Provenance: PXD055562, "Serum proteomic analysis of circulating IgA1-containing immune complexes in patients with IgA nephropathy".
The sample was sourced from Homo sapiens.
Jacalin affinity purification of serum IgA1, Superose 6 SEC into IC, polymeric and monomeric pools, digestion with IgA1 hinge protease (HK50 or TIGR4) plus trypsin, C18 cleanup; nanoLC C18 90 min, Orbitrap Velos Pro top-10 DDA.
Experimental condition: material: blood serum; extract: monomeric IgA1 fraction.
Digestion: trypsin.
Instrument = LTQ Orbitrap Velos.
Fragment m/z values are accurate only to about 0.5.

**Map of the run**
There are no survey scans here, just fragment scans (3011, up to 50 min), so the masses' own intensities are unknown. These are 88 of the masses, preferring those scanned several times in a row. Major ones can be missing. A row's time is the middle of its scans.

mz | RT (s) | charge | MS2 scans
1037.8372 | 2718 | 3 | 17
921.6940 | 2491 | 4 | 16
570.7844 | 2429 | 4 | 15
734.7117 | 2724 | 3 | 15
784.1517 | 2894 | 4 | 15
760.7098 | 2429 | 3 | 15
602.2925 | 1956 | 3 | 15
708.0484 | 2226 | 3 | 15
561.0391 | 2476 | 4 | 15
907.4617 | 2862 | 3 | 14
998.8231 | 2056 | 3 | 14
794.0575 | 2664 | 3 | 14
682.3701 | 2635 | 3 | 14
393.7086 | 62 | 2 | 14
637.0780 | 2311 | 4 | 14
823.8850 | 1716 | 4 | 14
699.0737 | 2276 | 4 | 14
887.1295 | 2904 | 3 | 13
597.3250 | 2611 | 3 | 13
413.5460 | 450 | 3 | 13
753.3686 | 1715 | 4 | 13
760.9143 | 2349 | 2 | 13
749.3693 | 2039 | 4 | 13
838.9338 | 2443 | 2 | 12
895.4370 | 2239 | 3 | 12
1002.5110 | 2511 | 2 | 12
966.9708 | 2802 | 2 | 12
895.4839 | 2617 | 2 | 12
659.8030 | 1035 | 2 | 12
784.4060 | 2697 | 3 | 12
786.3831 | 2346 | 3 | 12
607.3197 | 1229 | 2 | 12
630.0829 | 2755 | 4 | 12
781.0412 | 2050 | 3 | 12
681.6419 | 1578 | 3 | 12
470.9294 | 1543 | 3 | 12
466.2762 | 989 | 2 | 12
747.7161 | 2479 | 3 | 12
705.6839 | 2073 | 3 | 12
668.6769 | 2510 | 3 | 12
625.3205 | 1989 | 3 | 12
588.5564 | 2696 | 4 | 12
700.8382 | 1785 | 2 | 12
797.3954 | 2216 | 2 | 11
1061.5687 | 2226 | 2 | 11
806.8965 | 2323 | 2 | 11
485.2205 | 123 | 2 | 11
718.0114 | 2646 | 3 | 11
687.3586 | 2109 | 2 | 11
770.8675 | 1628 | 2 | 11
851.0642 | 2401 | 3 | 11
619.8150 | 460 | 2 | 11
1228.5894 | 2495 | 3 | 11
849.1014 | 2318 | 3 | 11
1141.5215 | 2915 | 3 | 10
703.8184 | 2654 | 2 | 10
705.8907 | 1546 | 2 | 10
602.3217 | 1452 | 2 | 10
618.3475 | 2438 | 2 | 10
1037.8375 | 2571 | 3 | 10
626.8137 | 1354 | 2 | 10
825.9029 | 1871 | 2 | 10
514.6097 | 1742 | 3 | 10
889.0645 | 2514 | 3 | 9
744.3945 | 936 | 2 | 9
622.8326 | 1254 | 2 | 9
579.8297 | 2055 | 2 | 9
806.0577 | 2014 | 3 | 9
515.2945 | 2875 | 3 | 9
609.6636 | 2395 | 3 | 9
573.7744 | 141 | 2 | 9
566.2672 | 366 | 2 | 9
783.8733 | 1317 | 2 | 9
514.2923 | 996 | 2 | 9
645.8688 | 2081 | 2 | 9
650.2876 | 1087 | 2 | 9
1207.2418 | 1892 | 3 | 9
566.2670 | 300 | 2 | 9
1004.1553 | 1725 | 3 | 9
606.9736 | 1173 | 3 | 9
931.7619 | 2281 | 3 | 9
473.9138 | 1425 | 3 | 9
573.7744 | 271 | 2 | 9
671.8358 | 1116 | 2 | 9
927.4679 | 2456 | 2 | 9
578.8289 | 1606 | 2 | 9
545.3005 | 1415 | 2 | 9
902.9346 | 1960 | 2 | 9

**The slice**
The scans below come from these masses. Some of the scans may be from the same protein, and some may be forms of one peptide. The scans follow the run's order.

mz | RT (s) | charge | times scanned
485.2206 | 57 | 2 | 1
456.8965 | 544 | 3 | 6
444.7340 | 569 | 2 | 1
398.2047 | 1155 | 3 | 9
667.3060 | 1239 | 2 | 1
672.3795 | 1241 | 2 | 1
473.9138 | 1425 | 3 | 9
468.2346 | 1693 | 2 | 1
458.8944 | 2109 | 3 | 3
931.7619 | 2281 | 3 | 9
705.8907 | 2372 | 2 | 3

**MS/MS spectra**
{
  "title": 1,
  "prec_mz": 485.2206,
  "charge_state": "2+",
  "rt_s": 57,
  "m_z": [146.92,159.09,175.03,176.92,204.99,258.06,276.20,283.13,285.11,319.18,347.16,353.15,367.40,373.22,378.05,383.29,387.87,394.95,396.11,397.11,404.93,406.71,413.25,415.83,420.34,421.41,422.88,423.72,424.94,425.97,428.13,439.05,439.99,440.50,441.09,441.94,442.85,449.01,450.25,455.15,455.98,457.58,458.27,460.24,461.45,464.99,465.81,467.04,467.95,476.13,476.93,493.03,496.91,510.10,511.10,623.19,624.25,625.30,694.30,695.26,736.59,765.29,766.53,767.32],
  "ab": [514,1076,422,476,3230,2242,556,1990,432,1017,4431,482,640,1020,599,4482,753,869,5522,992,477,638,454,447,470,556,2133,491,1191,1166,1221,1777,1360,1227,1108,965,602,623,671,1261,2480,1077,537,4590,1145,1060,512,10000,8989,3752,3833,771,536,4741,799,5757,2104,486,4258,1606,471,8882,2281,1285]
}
Hits:
1) CTAAYPESK (0.99)
Protein: Immunoglobulin heavy constant alpha 1 (IGHA1, P01876)
What each peak is: 146.92 = y1 | 460.24 = y4 | 623.19 = y5 | 694.30 = y6 | 765.29 = y7 | 383.29 = y7²⁺ | 204.99 = b2 | 347.16 = b4 | 510.10 = b5 | 258.06 = b3-H2O | 176.92 = a2 | 476.13 = parent-H2O²⁺ | 511.10 = b5 iso1 | 624.25 = y5 iso1 | 695.26 = y6 iso1

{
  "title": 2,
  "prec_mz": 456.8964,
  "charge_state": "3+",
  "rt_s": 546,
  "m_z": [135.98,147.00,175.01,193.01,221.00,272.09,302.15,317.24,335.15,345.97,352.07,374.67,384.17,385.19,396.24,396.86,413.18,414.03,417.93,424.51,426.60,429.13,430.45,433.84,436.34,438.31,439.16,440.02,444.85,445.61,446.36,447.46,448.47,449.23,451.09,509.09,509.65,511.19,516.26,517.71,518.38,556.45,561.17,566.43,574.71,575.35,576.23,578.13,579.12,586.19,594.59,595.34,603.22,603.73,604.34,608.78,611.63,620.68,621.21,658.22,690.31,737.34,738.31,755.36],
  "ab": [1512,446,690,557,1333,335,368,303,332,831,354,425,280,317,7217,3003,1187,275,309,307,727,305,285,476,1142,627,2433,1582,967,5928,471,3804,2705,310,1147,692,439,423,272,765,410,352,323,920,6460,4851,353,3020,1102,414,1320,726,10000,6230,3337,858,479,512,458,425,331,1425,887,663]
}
Hits:
1) YGNQDTSSQLKK (0.99)
Protein: Inter-alpha-trypsin inhibitor heavy chain H2 (ITIH2, P19823)
What each peak is: 147.00 = y1 | 516.26 = y4 | 690.31 = y6 | 345.97 = y6²⁺ | 396.24 = y7²⁺ | 517.71 = y9²⁺ | 574.71 = y10²⁺ | 603.73 = y11²⁺ | 221.00 = b2 | 335.15 = b3 | 578.13 = b5 | 444.85 = y8-H2O²⁺ | 561.17 = b5-NH3 | 193.01 = a2 | 451.09 = parent-H2O³⁺ | 135.98 = immonium Y | 579.12 = b5 iso1

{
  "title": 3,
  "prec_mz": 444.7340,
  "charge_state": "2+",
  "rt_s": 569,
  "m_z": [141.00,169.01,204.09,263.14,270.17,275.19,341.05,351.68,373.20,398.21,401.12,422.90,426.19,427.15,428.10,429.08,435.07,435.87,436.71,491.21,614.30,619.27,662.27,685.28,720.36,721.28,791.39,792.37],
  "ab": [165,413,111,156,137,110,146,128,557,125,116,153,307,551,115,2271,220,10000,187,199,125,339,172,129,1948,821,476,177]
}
Hits:
1) PATQCLAGK (0.99)
Protein: Immunoglobulin heavy constant alpha 1 (IGHA1, P01876)
What each peak is: 204.09 = y2 | 275.19 = y3 | 619.27 = y6 | 720.36 = y7 | 791.39 = y8 | 169.01 = b2 | 398.21 = b4 | 614.30 = b6 | 685.28 = b7 | 435.87 = parent-H2O²⁺ | 721.28 = y7 iso1 | 792.37 = y8 iso1

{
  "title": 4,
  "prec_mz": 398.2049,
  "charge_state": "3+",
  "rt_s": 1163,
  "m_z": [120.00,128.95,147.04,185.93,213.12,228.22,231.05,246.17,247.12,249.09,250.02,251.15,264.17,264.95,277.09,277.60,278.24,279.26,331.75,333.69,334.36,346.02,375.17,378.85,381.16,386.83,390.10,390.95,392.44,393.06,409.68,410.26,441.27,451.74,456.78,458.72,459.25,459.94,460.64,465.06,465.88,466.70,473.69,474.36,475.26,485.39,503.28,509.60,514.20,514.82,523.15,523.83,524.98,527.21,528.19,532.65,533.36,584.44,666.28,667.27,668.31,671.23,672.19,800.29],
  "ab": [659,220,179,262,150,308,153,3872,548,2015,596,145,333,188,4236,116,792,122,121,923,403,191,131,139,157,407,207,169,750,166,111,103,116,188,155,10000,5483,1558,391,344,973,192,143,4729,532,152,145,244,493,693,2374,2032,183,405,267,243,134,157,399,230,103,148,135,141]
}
Hits:
1) FELHYQEVK (0.99)
Protein: Inter-alpha-trypsin inhibitor heavy chain H2 (ITIH2, P19823)
What each peak is: 246.17 = y2 | 666.28 = y5 | 333.69 = y5²⁺ | 458.72 = y7²⁺ | 523.15 = y8²⁺ | 277.09 = b2 | 390.10 = b3 | 527.21 = b4 | 264.17 = b4²⁺ | 474.36 = b7²⁺ | 228.22 = y2-H2O | 249.09 = a2 | 667.27 = y5 iso1

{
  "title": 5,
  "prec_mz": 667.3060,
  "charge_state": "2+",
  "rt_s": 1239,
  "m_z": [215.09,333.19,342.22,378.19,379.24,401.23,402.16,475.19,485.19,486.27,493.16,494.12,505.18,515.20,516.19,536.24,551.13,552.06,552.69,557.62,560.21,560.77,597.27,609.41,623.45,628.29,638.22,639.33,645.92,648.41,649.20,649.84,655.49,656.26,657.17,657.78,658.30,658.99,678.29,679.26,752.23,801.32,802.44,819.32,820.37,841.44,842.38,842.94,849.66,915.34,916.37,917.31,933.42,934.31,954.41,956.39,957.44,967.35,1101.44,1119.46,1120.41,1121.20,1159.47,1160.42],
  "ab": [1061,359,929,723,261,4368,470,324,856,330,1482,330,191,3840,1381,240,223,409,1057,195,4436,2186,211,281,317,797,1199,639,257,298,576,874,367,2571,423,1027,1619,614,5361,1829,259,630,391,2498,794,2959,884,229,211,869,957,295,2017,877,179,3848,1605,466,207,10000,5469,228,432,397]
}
Hits:
1) TLYDYYNPER (0.99)
Protein: Complement C4-B (C4B, P0C0L5) (or a close relative)
What each peak is: 401.23 = y3 | 515.20 = y4 | 678.29 = y5 | 841.44 = y6 | 956.39 = y7 | 1119.46 = y8 | 560.21 = y8²⁺ | 215.09 = b2 | 378.19 = b3 | 493.16 = b4 | 656.26 = b5 | 819.32 = b6 | 933.42 = b7 | 1159.47 = b9 | 1101.44 = y8-H2O | 475.19 = b4-H2O | 638.22 = b5-H2O | 801.32 = b6-H2O | 915.34 = b7-H2O | 916.37 = b7-NH3 | 628.29 = a5 | 658.30 = parent-H2O²⁺ | 379.24 = b3 iso1 | 402.16 = y3 iso1 | 494.12 = b4 iso1 | 516.19 = y4 iso1 | 639.33 = b5-H2O iso1 | 657.17 = b5 iso1 | 679.26 = y5 iso1 | 802.44 = b6-H2O iso1 | 820.37 = b6 iso1 | 842.38 = y6 iso1 | 917.31 = b7-NH3 iso1 | 934.31 = b7 iso1 | 957.44 = y7 iso1 | 1120.41 = y8 iso1 | 1160.42 = b9 iso1

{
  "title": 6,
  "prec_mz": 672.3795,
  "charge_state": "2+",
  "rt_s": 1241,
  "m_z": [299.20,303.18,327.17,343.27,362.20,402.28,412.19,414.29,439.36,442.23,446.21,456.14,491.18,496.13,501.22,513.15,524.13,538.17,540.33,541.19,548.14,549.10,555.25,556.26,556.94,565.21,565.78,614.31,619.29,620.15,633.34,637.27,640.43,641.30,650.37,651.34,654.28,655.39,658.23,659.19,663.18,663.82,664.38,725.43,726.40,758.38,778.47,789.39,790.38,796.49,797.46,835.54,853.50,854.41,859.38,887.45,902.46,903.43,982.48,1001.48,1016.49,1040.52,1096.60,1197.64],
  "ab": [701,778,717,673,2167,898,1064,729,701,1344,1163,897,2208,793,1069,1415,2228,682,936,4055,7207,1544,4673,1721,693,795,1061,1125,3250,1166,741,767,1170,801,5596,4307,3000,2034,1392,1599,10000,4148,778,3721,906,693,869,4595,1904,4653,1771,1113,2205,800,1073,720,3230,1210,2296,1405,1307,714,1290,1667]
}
Hits:
1) LTQVLLGAGENTK (0.99)
Protein: Plasma protease C1 inhibitor (SERPING1, P05155)
What each peak is: 362.20 = y3 | 491.18 = y4 | 548.14 = y5 | 619.29 = y6 | 789.39 = y8 | 902.46 = y9 | 1001.48 = y10 | 501.22 = y10²⁺ | 565.21 = y11²⁺ | 343.27 = b3 | 442.23 = b4 | 555.25 = b5 | 725.43 = b7 | 796.49 = b8 | 853.50 = b9 | 982.48 = b10 | 1096.60 = b11 | 1197.64 = b12 | 538.17 = b5-NH3 | 650.37 = b6-H2O | 778.47 = b8-H2O | 835.54 = b9-H2O | 414.29 = a4 | 640.43 = a6 | 663.18 = parent-H2O²⁺ | 549.10 = y5 iso1 | 556.26 = b5 iso1 | 620.15 = y6 iso1 | 726.40 = b7 iso1 | 790.38 = y8 iso1 | 797.46 = b8 iso1 | 854.41 = b9 iso1 | 903.43 = y9 iso1

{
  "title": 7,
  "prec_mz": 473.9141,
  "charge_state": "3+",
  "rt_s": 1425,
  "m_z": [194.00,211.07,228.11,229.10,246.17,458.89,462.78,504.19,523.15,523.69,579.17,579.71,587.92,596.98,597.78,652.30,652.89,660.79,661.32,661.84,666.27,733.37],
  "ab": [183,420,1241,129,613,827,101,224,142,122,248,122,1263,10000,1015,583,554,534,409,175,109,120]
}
Relative to scan 4, the neutral mass is about 227.13 Da heavier. Shared peaks include that scan's y2, y5 and y7²⁺. Moved by the same mass: that scan's b2 to 504.19 (b4 here).
Hits:
1) VQFELHYQEVK (0.99)
Protein: Inter-alpha-trypsin inhibitor heavy chain H2 (ITIH2, P19823)
What each peak is: 246.17 = y2 | 666.27 = y5 | 458.89 = y7²⁺ | 596.98 = y9²⁺ | 660.79 = y10²⁺ | 228.11 = b2 | 504.19 = b4 | 211.07 = b2-NH3 | 587.92 = b9²⁺ or y9-H2O²⁺

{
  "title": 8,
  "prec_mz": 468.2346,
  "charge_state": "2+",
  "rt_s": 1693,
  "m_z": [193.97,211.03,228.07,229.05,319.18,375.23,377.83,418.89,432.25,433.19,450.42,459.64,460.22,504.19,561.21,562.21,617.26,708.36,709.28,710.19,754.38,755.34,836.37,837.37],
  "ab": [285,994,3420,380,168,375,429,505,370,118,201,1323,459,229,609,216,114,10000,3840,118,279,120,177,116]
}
Relative to scan 7, the neutral mass is about 484.27 Da lighter. Recurring here: that scan's b2 and b4. Moved by the same mass, divided by the ion's charge: that scan's y10²⁺ to 418.89 (y6²⁺ here).
Hits:
1) VQFELHY (0.99)
Protein: Inter-alpha-trypsin inhibitor heavy chain H2 (ITIH2, P19823)
What each peak is: 319.18 = y2 | 432.25 = y3 | 561.21 = y4 | 708.36 = y5 | 418.89 = y6²⁺ | 228.07 = b2 | 375.23 = b3 | 504.19 = b4 | 617.26 = b5 | 754.38 = b6 | 377.83 = b6²⁺ | 211.03 = b2-NH3 | 433.19 = y3 iso1 | 562.21 = y4 iso1 | 709.28 = y5 iso1 | 755.34 = b6 iso1

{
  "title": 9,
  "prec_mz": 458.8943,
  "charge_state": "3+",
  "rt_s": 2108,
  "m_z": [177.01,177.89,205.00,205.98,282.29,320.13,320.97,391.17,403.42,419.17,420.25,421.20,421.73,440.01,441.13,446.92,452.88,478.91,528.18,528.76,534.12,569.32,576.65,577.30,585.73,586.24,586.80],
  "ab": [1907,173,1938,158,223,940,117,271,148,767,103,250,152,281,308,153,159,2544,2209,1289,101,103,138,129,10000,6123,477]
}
Hits:
1) GFDVDYDFLKR (0.99)
Protein: Inter-alpha-trypsin inhibitor heavy chain H2 (ITIH2, P19823)
What each peak is: 282.29 = y4²⁺ | 421.20 = y6²⁺ | 478.91 = y7²⁺ | 528.76 = y8²⁺ | 585.73 = y9²⁺ | 440.01 = y10³⁺ | 205.00 = b2 | 320.13 = b3 | 419.17 = b4 | 177.01 = a2 | 420.25 = b4 iso1

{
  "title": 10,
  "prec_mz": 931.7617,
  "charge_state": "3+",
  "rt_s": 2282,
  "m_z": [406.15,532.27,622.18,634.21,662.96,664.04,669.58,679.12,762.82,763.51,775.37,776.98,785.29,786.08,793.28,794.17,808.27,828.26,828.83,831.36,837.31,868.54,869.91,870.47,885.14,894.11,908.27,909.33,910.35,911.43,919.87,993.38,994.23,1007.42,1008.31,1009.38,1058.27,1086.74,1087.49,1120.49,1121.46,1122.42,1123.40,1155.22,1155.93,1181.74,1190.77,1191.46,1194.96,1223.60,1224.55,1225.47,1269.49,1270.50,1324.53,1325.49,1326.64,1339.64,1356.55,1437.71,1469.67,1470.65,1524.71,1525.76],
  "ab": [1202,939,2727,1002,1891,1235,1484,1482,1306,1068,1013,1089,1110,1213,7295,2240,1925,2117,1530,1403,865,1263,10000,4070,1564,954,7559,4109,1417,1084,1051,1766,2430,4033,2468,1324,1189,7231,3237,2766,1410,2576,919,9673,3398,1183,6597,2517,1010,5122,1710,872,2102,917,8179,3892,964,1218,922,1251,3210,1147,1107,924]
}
Hits:
1) ADVQAHGEGQEFSITCLVDEEEMKK (0.99)
Protein: Inter-alpha-trypsin inhibitor heavy chain H1 (ITIH1, P19827)
What each peak is: 406.15 = y3 | 793.28 = y6 | 908.27 = y7 | 1007.42 = y8 | 1120.49 = y9 | 1223.60 = y10 | 1324.53 = y11 | 1437.71 = y12 | 1524.71 = y13 | 762.82 = y13²⁺ | 1058.27 = y18²⁺ | 1086.74 = y19²⁺ | 1155.22 = y20²⁺ | 1190.77 = y21²⁺ | 869.91 = y23³⁺ | 622.18 = b6 | 808.27 = b8 | 1122.42 = b11 | 1269.49 = b12 | 1356.55 = b13 | 1469.67 = b14 | 786.08 = b15²⁺ | 894.11 = b17²⁺ | 1194.96 = b22²⁺ | 776.98 = b15-H2O²⁺ | 662.96 = y11²⁺ or y17³⁺ | 679.12 = b7 or b13²⁺ | 837.31 = b16²⁺ or a9 | 993.38 = b10 or y17²⁺ | 794.17 = y6 iso1 | 909.33 = y7 iso1 | 1008.31 = y8 iso1 | 1121.46 = y9 iso1 | 1123.40 = b11 iso1 | 1224.55 = y10 iso1 | 1270.50 = b12 iso1 | 1325.49 = y11 iso1 | 1470.65 = b14 iso1 | 1525.76 = y13 iso1

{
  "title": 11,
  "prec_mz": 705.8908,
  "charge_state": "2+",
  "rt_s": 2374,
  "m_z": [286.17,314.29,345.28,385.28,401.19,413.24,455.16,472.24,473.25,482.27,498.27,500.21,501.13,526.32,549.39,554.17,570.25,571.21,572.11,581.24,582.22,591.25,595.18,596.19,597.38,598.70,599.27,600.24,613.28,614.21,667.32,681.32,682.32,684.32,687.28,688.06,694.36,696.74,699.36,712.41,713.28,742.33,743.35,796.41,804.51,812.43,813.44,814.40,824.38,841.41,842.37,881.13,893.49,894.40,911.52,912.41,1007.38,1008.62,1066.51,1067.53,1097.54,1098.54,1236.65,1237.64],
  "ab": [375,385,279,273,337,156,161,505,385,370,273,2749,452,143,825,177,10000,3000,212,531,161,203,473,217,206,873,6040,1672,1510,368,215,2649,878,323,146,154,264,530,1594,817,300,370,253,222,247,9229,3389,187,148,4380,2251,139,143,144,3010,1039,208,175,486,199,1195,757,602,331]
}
Hits:
1) VDVWVIEPQGLR (0.99)
Protein: Inter-alpha-trypsin inhibitor heavy chain H2 (ITIH2, P19823)
What each peak is: 345.28 = y3 | 473.25 = y4 | 570.25 = y5 | 699.36 = y6 | 812.43 = y7 | 911.52 = y8 | 1097.54 = y9 | 549.39 = y9²⁺ | 598.70 = y10²⁺ | 500.21 = b4 | 599.27 = b5 | 712.41 = b6 | 841.41 = b7 | 1066.51 = b9 | 1236.65 = b11 | 681.32 = y6-H2O | 893.49 = y8-H2O | 482.27 = b4-H2O | 581.24 = b5-H2O | 694.36 = b6-H2O | 286.17 = a3 | 472.24 = a4 | 684.32 = a6 | 501.13 = b4 iso1 | 571.21 = y5 iso1 | 582.22 = b5-H2O iso1 | 600.24 = b5 iso1 | 713.28 = b6 iso1 | 813.44 = y7 iso1 | 842.37 = b7 iso1 | 912.41 = y8 iso1 | 1067.53 = b9 iso1 | 1098.54 = y9 iso1 | 1237.64 = b11 iso1

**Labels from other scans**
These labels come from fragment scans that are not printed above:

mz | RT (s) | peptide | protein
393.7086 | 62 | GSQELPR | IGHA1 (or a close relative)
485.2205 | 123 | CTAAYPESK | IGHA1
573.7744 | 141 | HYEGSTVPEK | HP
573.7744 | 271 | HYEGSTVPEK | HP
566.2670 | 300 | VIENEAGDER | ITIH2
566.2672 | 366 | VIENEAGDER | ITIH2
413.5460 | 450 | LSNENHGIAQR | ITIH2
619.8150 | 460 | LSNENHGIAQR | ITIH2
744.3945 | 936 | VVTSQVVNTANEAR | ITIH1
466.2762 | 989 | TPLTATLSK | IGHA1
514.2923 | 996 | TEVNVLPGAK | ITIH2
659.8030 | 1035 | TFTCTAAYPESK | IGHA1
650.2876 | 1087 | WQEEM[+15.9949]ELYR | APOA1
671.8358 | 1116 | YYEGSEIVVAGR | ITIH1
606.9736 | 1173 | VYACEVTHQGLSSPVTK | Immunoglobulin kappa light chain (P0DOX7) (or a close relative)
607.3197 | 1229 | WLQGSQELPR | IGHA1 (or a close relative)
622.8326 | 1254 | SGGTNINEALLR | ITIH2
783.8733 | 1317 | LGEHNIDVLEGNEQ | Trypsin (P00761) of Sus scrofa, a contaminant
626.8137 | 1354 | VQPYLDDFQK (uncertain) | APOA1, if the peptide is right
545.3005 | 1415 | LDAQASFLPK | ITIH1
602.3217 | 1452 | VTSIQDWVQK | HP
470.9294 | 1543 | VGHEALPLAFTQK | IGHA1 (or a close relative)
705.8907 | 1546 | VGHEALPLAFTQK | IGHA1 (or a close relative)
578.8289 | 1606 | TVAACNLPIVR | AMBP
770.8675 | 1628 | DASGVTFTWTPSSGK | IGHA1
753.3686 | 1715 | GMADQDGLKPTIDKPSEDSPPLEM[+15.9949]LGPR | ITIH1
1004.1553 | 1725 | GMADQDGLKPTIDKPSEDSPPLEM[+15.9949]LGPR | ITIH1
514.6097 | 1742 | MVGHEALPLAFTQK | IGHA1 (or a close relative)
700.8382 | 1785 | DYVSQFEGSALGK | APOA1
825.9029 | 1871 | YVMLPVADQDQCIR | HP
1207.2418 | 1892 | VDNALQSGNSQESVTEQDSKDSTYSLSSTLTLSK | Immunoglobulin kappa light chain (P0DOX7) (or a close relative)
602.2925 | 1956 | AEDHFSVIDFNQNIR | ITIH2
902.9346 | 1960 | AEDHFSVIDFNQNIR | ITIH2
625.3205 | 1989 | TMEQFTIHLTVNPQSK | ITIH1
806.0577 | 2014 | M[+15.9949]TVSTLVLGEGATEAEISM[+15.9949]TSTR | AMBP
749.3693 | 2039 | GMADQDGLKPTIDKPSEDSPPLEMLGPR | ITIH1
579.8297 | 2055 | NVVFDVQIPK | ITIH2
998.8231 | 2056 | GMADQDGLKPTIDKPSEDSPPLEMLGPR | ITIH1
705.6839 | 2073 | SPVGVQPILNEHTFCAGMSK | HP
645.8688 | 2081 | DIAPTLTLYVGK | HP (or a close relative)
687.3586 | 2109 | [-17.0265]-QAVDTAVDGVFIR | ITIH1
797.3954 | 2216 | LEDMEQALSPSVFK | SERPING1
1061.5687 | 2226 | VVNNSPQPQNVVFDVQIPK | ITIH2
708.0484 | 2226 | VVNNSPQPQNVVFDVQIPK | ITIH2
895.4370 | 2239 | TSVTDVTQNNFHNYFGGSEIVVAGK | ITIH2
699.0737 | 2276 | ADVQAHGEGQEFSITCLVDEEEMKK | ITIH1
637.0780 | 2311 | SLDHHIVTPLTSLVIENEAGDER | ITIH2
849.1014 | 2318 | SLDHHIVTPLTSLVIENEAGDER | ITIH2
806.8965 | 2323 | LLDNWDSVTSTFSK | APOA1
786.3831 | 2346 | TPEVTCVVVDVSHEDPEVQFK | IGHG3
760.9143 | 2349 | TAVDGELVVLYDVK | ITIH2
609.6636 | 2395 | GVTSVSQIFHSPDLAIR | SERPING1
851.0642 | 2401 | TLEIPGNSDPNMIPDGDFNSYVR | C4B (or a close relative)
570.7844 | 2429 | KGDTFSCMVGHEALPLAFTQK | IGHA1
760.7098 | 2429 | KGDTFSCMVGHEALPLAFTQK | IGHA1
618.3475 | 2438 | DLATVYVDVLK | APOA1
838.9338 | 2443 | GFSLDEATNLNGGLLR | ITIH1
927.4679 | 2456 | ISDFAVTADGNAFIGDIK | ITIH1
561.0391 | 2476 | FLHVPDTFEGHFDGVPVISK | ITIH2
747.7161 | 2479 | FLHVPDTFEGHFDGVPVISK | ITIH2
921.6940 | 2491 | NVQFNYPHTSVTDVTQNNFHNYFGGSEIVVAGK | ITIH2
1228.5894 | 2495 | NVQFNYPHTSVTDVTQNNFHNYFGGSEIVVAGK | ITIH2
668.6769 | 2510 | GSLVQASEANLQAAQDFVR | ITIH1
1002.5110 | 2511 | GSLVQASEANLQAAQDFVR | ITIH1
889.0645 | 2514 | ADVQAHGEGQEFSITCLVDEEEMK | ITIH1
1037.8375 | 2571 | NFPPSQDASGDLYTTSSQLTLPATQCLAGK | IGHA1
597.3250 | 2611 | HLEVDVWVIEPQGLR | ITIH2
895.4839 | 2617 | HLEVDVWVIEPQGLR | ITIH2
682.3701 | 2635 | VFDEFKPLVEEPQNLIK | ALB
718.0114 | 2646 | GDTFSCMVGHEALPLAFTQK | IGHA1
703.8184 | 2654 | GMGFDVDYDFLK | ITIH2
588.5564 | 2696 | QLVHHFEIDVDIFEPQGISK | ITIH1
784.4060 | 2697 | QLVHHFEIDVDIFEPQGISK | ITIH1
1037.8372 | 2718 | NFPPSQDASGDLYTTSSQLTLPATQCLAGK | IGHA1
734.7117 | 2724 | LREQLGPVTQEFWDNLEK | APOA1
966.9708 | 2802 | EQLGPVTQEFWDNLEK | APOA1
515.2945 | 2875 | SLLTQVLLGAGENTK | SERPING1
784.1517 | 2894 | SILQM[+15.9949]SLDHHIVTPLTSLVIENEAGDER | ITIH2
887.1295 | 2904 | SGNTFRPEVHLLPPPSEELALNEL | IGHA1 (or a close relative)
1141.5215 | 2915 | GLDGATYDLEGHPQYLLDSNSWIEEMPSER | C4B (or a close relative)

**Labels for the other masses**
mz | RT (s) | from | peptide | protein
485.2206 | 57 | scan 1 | CTAAYPESK | IGHA1
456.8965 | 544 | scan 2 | YGNQDTSSQLKK | ITIH2
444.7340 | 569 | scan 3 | PATQCLAGK | IGHA1
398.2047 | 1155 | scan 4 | FELHYQEVK | ITIH2
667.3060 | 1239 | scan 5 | TLYDYYNPER | C4B (or a close relative)
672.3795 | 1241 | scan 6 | LTQVLLGAGENTK | SERPING1
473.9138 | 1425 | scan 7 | VQFELHYQEVK | ITIH2
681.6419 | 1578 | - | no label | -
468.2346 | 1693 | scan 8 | VQFELHY | ITIH2
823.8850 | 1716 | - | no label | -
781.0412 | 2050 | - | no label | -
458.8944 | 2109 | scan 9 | GFDVDYDFLKR | ITIH2
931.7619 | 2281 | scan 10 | ADVQAHGEGQEFSITCLVDEEEMKK | ITIH1
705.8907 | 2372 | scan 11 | VDVWVIEPQGLR | ITIH2
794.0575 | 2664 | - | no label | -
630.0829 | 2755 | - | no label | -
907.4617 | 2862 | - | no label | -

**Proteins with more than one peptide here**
- Scans 1 and 3: 2 peptides of Immunoglobulin heavy constant alpha 1 (IGHA1, P01876). These scans cover residues 73-81 and 204-212 of its 398 residues.
- Scans 2, 4, 7, 8, 9 and 11: 6 peptides of Inter-alpha-trypsin inhibitor heavy chain H2 (ITIH2, P19823). These scans cover residues 177-187, 211-222, 454-464 and 477-488 of its 946 residues.